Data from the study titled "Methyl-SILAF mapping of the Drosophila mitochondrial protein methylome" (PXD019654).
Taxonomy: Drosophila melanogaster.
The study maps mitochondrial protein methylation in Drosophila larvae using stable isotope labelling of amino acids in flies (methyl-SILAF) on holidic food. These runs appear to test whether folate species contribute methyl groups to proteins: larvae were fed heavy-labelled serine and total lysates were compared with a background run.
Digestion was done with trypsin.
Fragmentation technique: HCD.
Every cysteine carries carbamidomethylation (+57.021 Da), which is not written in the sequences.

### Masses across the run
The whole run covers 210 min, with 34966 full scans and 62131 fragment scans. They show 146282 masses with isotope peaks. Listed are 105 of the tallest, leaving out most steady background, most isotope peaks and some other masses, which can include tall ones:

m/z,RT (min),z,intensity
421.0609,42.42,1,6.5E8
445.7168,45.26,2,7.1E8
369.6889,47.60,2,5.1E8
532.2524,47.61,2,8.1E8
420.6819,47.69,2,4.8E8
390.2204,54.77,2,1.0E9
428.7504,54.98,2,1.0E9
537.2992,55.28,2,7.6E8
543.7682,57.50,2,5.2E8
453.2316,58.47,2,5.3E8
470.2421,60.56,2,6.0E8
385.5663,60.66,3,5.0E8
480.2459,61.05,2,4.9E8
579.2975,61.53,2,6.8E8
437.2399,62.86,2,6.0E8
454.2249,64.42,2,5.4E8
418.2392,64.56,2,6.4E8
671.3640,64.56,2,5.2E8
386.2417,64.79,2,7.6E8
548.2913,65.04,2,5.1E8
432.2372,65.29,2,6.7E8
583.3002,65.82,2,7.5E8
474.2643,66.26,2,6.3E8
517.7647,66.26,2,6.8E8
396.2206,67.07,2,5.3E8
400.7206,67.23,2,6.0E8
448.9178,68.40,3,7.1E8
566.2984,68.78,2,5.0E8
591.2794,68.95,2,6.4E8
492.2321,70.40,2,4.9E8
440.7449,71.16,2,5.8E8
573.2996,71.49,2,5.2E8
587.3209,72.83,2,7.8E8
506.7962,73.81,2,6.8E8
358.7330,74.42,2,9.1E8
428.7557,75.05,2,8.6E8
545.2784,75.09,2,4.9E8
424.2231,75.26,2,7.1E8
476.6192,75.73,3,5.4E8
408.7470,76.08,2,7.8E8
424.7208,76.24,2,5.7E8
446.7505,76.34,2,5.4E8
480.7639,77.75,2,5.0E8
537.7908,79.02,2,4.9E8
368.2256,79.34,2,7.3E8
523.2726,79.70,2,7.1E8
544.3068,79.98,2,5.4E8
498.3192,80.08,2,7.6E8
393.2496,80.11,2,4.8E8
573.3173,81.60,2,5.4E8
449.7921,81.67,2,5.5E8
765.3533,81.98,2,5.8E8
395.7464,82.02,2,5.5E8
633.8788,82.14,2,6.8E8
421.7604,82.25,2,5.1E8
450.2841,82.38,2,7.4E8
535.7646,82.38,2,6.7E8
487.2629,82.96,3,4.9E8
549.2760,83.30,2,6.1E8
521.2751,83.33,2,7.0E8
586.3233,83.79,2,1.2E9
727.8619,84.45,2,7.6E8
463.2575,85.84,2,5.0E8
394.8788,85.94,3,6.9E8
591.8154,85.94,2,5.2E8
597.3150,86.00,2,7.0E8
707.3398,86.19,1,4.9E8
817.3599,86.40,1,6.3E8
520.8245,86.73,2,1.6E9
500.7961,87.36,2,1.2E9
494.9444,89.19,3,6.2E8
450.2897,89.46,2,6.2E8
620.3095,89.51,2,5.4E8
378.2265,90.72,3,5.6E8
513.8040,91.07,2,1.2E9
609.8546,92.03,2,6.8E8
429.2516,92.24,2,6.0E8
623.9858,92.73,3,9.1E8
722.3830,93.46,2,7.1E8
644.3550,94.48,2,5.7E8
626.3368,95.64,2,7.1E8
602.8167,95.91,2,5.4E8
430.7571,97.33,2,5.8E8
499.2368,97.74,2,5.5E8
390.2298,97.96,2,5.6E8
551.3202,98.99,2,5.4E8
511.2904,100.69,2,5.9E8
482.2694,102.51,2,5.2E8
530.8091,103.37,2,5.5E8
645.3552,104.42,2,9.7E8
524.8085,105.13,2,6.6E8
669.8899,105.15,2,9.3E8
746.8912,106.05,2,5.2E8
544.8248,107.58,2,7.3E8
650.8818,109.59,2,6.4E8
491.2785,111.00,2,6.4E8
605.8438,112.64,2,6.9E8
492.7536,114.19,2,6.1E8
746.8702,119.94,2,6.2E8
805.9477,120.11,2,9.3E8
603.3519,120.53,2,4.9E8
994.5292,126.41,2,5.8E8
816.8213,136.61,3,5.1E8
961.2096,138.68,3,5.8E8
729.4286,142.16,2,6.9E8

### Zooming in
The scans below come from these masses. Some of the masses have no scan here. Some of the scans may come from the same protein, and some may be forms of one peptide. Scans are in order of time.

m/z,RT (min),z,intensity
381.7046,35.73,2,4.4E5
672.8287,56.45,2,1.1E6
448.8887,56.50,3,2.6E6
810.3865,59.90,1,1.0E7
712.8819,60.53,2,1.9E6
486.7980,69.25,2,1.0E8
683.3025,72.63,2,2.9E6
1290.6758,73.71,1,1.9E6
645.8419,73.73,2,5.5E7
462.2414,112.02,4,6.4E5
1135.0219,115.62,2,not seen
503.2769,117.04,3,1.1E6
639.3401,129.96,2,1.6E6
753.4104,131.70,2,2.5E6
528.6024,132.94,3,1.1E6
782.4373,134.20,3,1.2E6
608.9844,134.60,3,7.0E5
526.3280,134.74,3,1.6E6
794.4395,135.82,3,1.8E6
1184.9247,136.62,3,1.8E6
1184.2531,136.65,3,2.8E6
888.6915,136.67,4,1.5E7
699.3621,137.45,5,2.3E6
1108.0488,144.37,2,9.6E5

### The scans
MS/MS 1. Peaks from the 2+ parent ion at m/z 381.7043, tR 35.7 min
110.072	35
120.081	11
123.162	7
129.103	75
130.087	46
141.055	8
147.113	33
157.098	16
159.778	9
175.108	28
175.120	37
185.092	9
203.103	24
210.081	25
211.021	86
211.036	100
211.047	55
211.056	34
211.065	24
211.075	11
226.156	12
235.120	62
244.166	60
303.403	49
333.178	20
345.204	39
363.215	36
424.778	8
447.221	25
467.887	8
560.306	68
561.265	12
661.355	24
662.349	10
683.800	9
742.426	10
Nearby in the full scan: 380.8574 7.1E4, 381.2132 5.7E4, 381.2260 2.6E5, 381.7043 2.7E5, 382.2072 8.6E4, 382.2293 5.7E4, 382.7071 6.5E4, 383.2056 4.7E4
Candidate: TTLNGEK
Conf.: fairly confident, 95%
Peak identities: 147.113 = y1+ | 333.178 = y3+ | 447.221 = y4+ | 560.306 = y5+ | 661.355 = y6+ | 203.103 = b2+ | 129.103 = y1-H2O+ | 130.087 = y1-NH3+ | 185.092 = b2-H2O+ | 175.108 = a2+

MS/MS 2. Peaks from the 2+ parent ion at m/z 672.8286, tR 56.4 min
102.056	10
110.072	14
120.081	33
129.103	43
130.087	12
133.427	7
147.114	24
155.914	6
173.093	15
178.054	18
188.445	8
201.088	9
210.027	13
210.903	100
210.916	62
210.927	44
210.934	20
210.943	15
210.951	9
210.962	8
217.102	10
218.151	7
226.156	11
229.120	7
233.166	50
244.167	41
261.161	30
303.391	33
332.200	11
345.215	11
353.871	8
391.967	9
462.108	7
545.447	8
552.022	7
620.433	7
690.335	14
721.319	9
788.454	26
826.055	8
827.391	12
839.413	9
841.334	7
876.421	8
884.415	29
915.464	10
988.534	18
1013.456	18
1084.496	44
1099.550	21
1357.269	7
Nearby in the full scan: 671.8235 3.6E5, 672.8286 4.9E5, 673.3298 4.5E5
Candidate: LFAEGHTEESPK
Conf.: confident, 99%
Peak identities: 147.114 = y1+ | 244.167 = y2+ | 690.335 = y6+ | 827.391 = y7+ | 884.415 = y8+ | 1013.456 = y9+ | 1084.496 = y10+ | 261.161 = b2+ | 332.200 = b3+ | 129.103 = y1-H2O+ | 130.087 = y1-NH3+ | 226.156 = y2-H2O+ | 233.166 = a2+ | 102.056 = E immonium | 110.072 = H immonium | 120.081 = F immonium

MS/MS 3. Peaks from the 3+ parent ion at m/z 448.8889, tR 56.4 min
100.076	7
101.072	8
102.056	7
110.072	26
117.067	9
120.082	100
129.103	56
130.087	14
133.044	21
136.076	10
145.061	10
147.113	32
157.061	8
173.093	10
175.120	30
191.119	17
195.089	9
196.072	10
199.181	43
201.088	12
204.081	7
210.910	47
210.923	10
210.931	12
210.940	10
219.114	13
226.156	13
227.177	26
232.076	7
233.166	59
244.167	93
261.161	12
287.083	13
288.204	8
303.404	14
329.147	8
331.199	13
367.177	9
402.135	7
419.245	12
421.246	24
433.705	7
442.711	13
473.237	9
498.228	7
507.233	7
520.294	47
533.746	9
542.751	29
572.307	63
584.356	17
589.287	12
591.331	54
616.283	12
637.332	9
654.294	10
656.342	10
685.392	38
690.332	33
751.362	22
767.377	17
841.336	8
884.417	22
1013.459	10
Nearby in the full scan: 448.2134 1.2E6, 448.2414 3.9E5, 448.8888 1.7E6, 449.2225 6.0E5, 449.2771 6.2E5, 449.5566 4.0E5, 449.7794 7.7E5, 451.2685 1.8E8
The same neutral mass as scan 2, at another charge and at about the same time. The peaks in common include that scan's b2+, y1+, y2+, y6+, y8+ and y9+.
Candidate: LFAEGHTEESPK
Conf.: confident, 99%
Peak identities: 147.113 = y1+ | 244.167 = y2+ | 331.199 = y3+ | 589.287 = y5+ | 690.332 = y6+ | 884.417 = y8+ | 442.711 = y8++ | 1013.459 = y9+ | 507.233 = y9++ | 542.751 = y10++ | 616.283 = y11++ | 261.161 = b2+ | 129.103 = y1-H2O+ | 130.087 = y1-NH3+ | 226.156 = y2-H2O+ | 433.705 = y8-H2O++ | 498.228 = y9-H2O++ | 533.746 = y10-H2O++ | 233.166 = a2+ | 102.056 = E immonium | 110.072 = H immonium | 120.082 = F immonium
Probable co-eluting peptide: GSCATMLR, charge 2, m/z 448.21; its peaks: 145.061 = b2+ | 175.120 = y1+ | 288.204 = y2+ | 419.245 = y3+ | 520.294 = y4+ | 591.331 = y5+ | 751.362 = y6+

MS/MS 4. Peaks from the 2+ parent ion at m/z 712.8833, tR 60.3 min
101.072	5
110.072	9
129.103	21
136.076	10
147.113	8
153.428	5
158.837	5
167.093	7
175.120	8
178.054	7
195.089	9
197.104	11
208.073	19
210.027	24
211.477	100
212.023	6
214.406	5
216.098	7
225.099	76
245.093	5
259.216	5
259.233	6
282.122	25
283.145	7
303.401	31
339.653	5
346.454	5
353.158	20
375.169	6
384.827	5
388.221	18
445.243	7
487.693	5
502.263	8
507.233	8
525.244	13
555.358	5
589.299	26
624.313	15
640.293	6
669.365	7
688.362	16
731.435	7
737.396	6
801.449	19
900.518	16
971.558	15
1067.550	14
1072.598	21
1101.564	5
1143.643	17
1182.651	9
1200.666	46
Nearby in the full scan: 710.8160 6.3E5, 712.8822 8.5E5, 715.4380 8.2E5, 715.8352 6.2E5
Candidate: SHGATAVLVSGGPGSK
Conf.: confident, 99%
Peak identities: 147.113 = y1+ | 388.221 = y4+ | 445.243 = y5+ | 502.263 = y6+ | 589.299 = y7+ | 688.362 = y8+ | 801.449 = y9+ | 900.518 = y10+ | 971.558 = y11+ | 1072.598 = y12+ | 1143.643 = y13+ | 1200.666 = y14+ | 669.365 = y15++ | 225.099 = b2+ | 282.122 = b3+ | 353.158 = b4+ | 525.244 = b6+ | 624.313 = b7+ | 737.396 = b8+ | 129.103 = y1-H2O+ | 1182.651 = y14-H2O+ | 507.233 = b6-H2O+ | 197.104 = a2+ | 167.093 = internal HG-CO | 195.089 = internal HG | 110.072 = H immonium

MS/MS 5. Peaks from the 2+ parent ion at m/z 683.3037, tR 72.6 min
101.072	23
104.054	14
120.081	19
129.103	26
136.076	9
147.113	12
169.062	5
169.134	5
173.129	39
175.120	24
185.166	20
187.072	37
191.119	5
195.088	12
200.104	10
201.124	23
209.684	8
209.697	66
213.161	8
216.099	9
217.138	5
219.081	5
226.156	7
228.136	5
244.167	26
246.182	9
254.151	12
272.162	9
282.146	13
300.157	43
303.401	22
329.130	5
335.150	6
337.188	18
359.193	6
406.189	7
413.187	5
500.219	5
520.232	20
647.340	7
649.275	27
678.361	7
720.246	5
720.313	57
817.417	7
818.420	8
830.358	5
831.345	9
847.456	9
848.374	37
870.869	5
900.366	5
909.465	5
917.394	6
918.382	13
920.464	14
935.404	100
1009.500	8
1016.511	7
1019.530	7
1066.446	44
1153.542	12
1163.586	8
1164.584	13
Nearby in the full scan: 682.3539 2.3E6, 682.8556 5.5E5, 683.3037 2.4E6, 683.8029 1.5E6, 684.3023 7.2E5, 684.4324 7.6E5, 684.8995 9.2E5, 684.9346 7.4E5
Candidate: EGLMSQAENACR
Conf.: confident, 99%
Peak identities: 175.120 = y1+ | 335.150 = y2+ | 406.189 = y3+ | 520.232 = y4+ | 649.275 = y5+ | 720.313 = y6+ | 848.374 = y7+ | 935.404 = y8+ | 1066.446 = y9+ | 187.072 = b2+ | 300.157 = b3+ | 830.358 = y7-H2O+ | 831.345 = y7-NH3+ | 917.394 = y8-H2O+ | 918.382 = y8-NH3+ | 169.062 = b2-H2O+ | 282.146 = b3-H2O+ | 413.187 = b4-H2O+ | 500.219 = b5-H2O+ | 272.162 = a3+ | 200.104 = internal QA | 216.099 = internal SQ | 219.081 = internal MS | 101.072 = Q immonium | 104.054 = M immonium

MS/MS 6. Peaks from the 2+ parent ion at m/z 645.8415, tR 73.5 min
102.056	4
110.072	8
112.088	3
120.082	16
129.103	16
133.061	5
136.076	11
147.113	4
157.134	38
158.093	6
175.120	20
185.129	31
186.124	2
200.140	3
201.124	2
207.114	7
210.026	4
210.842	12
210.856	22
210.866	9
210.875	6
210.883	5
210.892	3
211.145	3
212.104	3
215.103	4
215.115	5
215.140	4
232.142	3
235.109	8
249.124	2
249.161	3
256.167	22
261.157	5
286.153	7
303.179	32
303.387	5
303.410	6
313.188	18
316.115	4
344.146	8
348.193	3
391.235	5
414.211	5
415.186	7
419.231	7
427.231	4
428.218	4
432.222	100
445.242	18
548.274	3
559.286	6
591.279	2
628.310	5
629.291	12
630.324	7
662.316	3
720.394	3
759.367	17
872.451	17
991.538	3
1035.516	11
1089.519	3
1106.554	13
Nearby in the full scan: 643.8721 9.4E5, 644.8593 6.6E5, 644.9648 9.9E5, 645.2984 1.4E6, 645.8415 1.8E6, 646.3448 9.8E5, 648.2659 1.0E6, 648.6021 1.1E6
Candidate: AIAYIEANPSKN
Conf.: confident, 99%
Peak identities: 133.061 = y1+ | 261.157 = y2+ | 348.193 = y3+ | 445.242 = y4+ | 559.286 = y5+ | 630.324 = y6+ | 759.367 = y7+ | 872.451 = y8+ | 1035.516 = y9+ | 1106.554 = y10+ | 185.129 = b2+ | 256.167 = b3+ | 419.231 = b4+ | 427.231 = y4-H2O+ | 428.218 = y4-NH3+ | 1089.519 = y10-NH3+ | 157.134 = a2+ | 391.235 = a4+ | 313.188 = internal PSK | 102.056 = E immonium | 136.076 = Y immonium

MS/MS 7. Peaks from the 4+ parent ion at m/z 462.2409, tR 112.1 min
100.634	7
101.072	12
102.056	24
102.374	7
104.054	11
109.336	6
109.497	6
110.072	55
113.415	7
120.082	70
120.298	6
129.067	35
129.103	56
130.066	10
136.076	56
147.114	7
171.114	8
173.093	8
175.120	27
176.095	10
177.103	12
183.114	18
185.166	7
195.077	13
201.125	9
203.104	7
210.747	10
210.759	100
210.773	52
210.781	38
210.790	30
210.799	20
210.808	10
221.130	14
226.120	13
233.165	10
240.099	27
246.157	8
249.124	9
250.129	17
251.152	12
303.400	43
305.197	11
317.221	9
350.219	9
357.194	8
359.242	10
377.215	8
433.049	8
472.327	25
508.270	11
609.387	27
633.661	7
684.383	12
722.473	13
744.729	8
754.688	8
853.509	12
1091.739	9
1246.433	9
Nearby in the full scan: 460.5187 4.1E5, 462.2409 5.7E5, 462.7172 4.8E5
Candidate: EQYDKAEQMLHLALR at M+1
Conf.: fairly confident, 90%
Peak identities: 175.120 = y1+ | 359.242 = y3+ | 472.327 = y4+ | 609.387 = y5+ | 305.197 = y5++ | 722.473 = y6+ | 853.509 = y7+ | 240.099 = b2-H2O+ | 102.056 = a1+ | 101.072 = Q immonium | 104.054 = M immonium | 110.072 = H immonium | 136.076 = Y immonium

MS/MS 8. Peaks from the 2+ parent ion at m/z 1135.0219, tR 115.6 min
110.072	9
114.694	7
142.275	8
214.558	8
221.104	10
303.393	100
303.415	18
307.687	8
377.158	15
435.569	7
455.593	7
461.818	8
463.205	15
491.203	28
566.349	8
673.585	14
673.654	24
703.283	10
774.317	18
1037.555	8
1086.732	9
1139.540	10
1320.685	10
Candidate: [Gln->pyro-Glu]-QHQNPDAVEQAEYCLNEIK
Conf.: fairly confident, 90%
Peak identities: 1139.540 = y9+ | 377.158 = b3+ | 491.203 = b4+ | 703.283 = b6+ | 774.317 = b7+ | 221.104 = a2+ | 463.205 = a4+ | 110.072 = H immonium

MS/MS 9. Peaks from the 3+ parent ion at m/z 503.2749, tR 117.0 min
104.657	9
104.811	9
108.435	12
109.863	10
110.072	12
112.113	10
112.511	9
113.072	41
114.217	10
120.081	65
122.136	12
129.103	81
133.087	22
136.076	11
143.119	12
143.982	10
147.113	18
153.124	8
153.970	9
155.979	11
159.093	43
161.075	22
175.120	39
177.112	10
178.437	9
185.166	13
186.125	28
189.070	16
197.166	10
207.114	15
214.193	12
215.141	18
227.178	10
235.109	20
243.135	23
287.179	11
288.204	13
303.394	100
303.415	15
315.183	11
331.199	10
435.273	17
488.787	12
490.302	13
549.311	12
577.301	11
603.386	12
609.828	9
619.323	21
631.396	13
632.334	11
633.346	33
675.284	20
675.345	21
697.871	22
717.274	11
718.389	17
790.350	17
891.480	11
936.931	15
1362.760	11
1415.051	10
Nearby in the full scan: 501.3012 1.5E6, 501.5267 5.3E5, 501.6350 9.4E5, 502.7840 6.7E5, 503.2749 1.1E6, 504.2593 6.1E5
Candidate: unknown

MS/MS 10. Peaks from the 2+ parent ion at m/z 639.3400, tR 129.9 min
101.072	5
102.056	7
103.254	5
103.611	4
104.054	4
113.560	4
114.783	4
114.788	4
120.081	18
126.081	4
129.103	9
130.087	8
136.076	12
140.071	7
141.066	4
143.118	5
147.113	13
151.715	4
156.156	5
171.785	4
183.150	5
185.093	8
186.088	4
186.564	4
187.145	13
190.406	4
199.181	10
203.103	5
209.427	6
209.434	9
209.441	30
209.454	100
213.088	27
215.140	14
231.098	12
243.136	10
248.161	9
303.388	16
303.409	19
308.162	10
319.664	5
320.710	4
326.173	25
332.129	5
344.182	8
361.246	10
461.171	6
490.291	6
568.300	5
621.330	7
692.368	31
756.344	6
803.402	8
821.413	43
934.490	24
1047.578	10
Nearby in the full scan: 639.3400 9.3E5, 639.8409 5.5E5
Candidate: ETLLEAMELTK
Conf.: confident, 99%
Peak identities: 147.113 = y1+ | 248.161 = y2+ | 361.246 = y3+ | 490.291 = y4+ | 621.330 = y5+ | 692.368 = y6+ | 821.413 = y7+ | 934.490 = y8+ | 1047.578 = y9+ | 231.098 = b2+ | 344.182 = b3+ | 129.103 = y1-H2O+ | 130.087 = y1-NH3+ | 803.402 = y7-H2O+ | 213.088 = b2-H2O+ | 326.173 = b3-H2O+ | 568.300 = b5-H2O+ | 102.056 = a1+ | 203.103 = a2+ | 187.145 = internal TL-CO | 215.140 = internal TL | 243.136 = internal LE | 332.129 = internal EAM | 461.171 = internal EAME | 104.054 = M immonium

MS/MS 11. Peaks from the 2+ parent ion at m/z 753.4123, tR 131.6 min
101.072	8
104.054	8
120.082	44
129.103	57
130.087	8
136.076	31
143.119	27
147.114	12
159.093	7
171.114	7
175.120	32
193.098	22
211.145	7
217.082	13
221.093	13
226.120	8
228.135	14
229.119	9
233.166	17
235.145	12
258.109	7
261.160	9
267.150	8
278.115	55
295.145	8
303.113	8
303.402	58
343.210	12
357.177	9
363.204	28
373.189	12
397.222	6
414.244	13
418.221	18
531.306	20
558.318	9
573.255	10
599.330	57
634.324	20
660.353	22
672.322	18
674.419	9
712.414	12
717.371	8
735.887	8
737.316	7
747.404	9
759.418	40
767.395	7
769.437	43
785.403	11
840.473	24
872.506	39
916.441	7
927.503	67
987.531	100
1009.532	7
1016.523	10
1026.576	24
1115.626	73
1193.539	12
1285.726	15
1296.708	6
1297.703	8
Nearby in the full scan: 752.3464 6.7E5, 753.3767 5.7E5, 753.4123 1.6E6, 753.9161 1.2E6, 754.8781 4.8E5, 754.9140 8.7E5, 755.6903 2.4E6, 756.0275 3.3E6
Candidate: GYGIKDIVEIWGR
Conf.: confident, 99%
Peak identities: 175.120 = y1+ | 418.221 = y3+ | 531.306 = y4+ | 660.353 = y5+ | 759.418 = y6+ | 872.506 = y7+ | 987.531 = y8+ | 1115.626 = y9+ | 558.318 = y9++ | 1285.726 = y11+ | 221.093 = b2+ | 278.115 = b3+ | 634.324 = b6+ | 747.404 = b7+ | 373.189 = b4-H2O+ | 193.098 = a2+ | 143.119 = internal GI-CO | 171.114 = internal GI | 229.119 = internal DI | 136.076 = Y immonium | 159.093 = W immonium

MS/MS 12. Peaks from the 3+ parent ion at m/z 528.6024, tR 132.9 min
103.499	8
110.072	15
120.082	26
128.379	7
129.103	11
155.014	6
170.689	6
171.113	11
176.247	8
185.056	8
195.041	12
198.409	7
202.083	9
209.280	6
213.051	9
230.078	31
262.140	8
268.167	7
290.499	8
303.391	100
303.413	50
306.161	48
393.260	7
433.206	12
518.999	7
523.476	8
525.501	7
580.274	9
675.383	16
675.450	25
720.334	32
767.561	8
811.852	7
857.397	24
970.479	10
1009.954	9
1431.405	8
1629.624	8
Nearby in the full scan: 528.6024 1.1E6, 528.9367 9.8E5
Candidate: DNLTAVLHGIEDMR
Conf.: fairly confident, 90%
Peak identities: 306.161 = y2+ | 720.334 = y6+ | 857.397 = y7+ | 970.479 = y8+ | 230.078 = b2+ | 213.051 = b2-NH3+ | 202.083 = a2+ | 110.072 = H immonium

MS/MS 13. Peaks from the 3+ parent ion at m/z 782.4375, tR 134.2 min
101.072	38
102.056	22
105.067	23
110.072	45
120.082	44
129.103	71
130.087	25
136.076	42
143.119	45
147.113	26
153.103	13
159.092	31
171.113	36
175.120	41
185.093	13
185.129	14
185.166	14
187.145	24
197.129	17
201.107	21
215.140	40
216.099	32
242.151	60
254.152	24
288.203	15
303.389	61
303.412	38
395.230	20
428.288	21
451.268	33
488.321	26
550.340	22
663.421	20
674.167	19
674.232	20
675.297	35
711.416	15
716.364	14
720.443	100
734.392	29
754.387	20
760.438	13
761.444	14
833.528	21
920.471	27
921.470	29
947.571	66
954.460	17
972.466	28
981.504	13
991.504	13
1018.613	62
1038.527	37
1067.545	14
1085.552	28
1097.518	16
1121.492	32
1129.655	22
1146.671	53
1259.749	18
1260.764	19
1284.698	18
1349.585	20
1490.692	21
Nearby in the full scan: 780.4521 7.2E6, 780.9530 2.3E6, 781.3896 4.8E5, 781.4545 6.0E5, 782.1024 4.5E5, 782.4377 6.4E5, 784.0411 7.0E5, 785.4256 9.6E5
Candidate: ELKDATQEGILQANLGLVYLR at M+1
Conf.: confident, 99%
Peak identities: 175.120 = y1+ | 288.203 = y2+ | 451.268 = y3+ | 550.340 = y4+ | 663.421 = y5+ | 720.443 = y6+ | 833.528 = y7+ | 947.571 = y8+ | 1018.613 = y9+ | 1146.671 = y10+ | 1259.749 = y11+ | 972.466 = b9+ | 1085.552 = b10+ | 954.460 = b9-H2O+ | 1067.545 = b10-H2O+ | 102.056 = a1+ | 215.140 = a2+ | 101.072 = Q immonium | 136.076 = Y immonium | 1260.764 = y11+ isotope

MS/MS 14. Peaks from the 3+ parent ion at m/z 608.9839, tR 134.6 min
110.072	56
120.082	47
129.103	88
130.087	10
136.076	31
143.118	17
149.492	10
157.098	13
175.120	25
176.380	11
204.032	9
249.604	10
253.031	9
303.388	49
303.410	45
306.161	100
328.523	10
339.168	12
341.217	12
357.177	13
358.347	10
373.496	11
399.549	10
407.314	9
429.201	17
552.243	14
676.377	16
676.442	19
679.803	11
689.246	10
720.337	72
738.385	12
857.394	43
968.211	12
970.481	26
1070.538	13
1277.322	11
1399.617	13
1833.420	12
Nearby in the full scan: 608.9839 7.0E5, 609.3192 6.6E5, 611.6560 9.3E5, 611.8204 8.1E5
Against scan 12, the neutral mass is about 241.14 Da heavier. Recurring here: that scan's y2+, y6+, y7+ and y8+.
Candidate: [Acetyl]-AKDNLTAVLHGIEDMR
Conf.: fairly confident, 90%
Peak identities: 175.120 = y1+ | 306.161 = y2+ | 720.337 = y6+ | 857.394 = y7+ | 429.201 = y7++ | 970.481 = y8+ | 357.177 = b3+ | 339.168 = b3-H2O+ | 738.385 = b7-H2O+ | 110.072 = H immonium

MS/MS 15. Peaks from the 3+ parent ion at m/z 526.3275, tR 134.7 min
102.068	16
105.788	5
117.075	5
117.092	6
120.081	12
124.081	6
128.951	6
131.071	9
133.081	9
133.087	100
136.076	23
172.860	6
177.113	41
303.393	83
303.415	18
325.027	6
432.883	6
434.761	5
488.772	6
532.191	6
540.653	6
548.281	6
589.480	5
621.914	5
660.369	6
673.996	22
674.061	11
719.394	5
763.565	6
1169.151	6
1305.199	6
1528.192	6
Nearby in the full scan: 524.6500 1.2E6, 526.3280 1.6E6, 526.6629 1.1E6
Candidate: no reliable match

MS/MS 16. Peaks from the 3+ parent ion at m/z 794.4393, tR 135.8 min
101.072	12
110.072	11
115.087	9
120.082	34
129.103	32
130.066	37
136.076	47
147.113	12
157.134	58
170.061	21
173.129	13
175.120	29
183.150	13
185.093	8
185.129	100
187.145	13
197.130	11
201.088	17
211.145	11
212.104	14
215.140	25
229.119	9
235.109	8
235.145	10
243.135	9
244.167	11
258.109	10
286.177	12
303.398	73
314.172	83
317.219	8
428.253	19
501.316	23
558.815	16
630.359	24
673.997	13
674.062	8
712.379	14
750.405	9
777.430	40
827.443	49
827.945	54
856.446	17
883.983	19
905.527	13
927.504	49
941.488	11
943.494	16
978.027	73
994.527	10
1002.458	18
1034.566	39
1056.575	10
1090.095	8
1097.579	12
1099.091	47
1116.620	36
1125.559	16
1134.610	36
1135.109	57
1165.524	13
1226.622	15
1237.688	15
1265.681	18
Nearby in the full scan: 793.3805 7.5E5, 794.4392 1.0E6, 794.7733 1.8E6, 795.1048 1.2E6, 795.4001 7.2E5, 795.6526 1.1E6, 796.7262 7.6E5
Candidate: unidentified

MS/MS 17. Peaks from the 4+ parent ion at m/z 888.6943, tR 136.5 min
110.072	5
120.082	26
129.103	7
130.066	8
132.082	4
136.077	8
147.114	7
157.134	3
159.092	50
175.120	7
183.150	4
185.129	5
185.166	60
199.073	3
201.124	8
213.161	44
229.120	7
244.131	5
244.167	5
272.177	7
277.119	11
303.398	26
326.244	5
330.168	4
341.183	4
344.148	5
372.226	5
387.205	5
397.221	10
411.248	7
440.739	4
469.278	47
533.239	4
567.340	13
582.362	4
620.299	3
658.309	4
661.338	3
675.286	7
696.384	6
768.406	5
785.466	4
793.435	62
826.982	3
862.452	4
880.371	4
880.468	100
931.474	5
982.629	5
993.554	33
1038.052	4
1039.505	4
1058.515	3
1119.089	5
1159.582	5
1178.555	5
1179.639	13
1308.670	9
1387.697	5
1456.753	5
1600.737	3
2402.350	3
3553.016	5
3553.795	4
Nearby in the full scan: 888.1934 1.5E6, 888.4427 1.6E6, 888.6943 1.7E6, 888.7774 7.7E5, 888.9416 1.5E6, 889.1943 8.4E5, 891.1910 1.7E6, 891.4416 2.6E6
Candidate: LVLDDGSASSATGDIHGNIDGVFEWISPEGVHVR at M+2
Conf.: fairly confident, 85%
Peak identities: 175.120 = y1+ | 411.248 = y3+ | 567.340 = y5+ | 696.384 = y6+ | 793.435 = y7+ | 397.221 = y7++ | 880.468 = y8+ | 440.739 = y8++ | 993.554 = y9+ | 1179.639 = y10+ | 1308.670 = y11+ | 213.161 = b2+ | 326.244 = b3+ | 862.452 = y8-H2O+ | 185.166 = a2+ | 201.124 = internal IS | 229.120 = internal LD | 277.119 = internal FE | 344.148 = internal LDD | 387.205 = internal WIS | 110.072 = H immonium | 120.082 = F immonium | 159.092 = W immonium

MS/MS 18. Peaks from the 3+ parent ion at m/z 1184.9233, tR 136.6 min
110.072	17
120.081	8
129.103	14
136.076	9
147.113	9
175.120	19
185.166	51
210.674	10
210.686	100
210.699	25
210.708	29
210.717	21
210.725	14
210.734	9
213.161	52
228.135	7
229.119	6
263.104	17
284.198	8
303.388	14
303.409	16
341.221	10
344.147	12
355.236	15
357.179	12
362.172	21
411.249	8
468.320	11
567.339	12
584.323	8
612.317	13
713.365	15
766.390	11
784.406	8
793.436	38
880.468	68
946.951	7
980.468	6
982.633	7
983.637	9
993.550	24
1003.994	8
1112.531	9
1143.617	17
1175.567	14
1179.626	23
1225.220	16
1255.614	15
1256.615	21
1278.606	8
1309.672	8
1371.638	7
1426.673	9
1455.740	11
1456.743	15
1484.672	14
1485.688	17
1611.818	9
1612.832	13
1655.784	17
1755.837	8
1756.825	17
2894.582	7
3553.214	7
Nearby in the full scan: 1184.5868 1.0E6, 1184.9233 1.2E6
Candidate: LVLDDGSASSATGDIHGNIDGVFEWISPEGVHVR at M+3
Conf.: fairly confident, 85%
Peak identities: 175.120 = y1+ | 411.249 = y3+ | 567.339 = y5+ | 793.436 = y7+ | 880.468 = y8+ | 993.550 = y9+ | 1179.626 = y10+ | 1455.740 = y12+ | 213.161 = b2+ | 1112.531 = b23-H2O++ | 185.166 = a2+ | 344.147 = internal LDD | 110.072 = H immonium | 120.081 = F immonium | 1456.743 = y12+ isotope

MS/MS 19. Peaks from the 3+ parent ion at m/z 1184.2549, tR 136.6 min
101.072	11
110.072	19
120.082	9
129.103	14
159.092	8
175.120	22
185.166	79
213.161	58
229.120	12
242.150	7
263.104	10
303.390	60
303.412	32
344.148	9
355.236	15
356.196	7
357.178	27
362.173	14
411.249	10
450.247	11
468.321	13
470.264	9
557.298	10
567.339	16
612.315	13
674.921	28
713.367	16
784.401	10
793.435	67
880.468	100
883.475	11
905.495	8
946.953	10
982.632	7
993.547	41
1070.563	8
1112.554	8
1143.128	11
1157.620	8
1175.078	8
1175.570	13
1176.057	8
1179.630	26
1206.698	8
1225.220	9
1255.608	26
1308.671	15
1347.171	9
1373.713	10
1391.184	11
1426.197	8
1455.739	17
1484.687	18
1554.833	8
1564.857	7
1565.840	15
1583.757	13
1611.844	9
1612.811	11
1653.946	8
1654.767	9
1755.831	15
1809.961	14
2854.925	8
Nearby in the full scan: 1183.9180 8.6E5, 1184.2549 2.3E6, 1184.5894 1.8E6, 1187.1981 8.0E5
Candidate: LVLDDGSASSATGDIHGNIDGVFEWISPEGVHVR at M+1
Conf.: tentative, 45%
Alternative assignments: LVLDDGSASSATGDIHGN[Deamidated]IDGVFEWISPEGVHVR, tentative, 40%
Peak identities for the first candidate: 175.120 = y1+ | 411.249 = y3+ | 567.339 = y5+ | 793.435 = y7+ | 880.468 = y8+ | 993.547 = y9+ | 1179.630 = y10+ | 1308.671 = y11+ | 1455.739 = y12+ | 1611.844 = y14+ | 213.161 = b2+ | 185.166 = a2+ | 229.120 = internal LD | 344.148 = internal LDD | 110.072 = H immonium | 120.082 = F immonium | 159.092 = W immonium

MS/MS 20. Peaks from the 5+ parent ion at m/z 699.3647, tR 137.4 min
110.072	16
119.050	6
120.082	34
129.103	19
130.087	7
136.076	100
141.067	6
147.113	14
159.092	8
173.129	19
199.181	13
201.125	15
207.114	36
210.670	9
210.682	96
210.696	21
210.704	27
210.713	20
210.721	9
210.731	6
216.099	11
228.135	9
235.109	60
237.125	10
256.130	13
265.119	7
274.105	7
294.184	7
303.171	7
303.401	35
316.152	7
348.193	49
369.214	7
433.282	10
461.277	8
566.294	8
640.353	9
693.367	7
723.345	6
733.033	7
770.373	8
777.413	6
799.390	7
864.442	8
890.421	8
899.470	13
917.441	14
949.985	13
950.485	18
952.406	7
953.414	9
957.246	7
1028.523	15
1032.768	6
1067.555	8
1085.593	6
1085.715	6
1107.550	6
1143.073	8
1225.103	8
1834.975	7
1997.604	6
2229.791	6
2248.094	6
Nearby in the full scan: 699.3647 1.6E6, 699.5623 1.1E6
Candidate: unknown

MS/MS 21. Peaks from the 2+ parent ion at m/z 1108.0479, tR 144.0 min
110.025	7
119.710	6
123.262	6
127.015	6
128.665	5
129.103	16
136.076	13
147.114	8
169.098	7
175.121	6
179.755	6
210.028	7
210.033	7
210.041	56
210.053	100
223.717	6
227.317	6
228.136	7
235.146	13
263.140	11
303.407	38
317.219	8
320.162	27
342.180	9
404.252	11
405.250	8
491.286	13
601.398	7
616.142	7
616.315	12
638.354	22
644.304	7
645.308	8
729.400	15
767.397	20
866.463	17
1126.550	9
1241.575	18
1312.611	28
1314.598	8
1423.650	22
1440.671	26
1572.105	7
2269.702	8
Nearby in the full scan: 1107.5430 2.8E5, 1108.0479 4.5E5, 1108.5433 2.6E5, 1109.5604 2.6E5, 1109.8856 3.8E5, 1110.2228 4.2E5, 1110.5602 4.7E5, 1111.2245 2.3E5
Candidate: unidentified

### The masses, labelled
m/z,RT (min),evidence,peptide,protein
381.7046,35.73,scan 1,TTLNGEK,Ttc19
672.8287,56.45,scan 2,LFAEGHTEESPK,Ttc19
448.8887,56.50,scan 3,LFAEGHTEESPK,Ttc19
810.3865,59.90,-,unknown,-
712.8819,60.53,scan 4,SHGATAVLVSGGPGSK,GEO11136p1 (Q2PE22)
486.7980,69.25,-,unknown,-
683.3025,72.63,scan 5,EGLMSQAENACR,Ttc19
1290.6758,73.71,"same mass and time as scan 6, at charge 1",AIAYIEANPSKN,Lcp3
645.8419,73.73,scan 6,AIAYIEANPSKN,Lcp3
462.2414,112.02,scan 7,EQYDKAEQMLHLALR at M+1,Ttc19
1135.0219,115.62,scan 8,[Gln->pyro-Glu]-QHQNPDAVEQAEYCLNEIK,Ttc19
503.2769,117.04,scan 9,unknown,-
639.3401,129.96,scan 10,ETLLEAMELTK,Ttc19
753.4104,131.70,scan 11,GYGIKDIVEIWGR,GEO11136p1 (Q2PE22)
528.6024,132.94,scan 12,DNLTAVLHGIEDMR,Sord1
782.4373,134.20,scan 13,ELKDATQEGILQANLGLVYLR at M+1,Ttc19
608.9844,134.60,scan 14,[Acetyl]-AKDNLTAVLHGIEDMR,Sord1
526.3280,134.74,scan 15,unknown,-
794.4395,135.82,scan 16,unknown,-
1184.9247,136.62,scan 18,LVLDDGSASSATGDIHGNIDGVFEWISPEGVHVR at M+3,Lcp3
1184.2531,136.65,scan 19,LVLDDGSASSATGDIHGNIDGVFEWISPEGVHVR at M+1 (uncertain),Lcp3
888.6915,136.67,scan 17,LVLDDGSASSATGDIHGNIDGVFEWISPEGVHVR at M+2,Lcp3
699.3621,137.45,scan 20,unknown,-
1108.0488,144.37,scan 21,unknown,-

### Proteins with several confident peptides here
- Scans 1, 2, 3, 5, 7, 8, 10 and 13: 7 peptides of Tetratricopeptide repeat protein 19 homolog, mitochondrial (Ttc19, Q8SYD0). These scans cover residues 111-125, 167-178, 291-334 and 342-367 of its 369 residues.
- Scans 4 and 11: 2 peptides of GEO11136p1 (Dmel\CG34026, Q2PE22). These scans cover residues 79-94 and 105-117 of its 117 residues.
- Scans 6, 17, 18 and 19: 2 peptides of Larval cuticle protein 3 (Lcp3, P07188). These scans cover residues 38-71 and 101-112 of its 112 residues.
- Scans 12 and 14: 2 peptides of Sorbitol dehydrogenase (Sord1, Q960H1). These scans cover residues 2-17 of its 360 residues.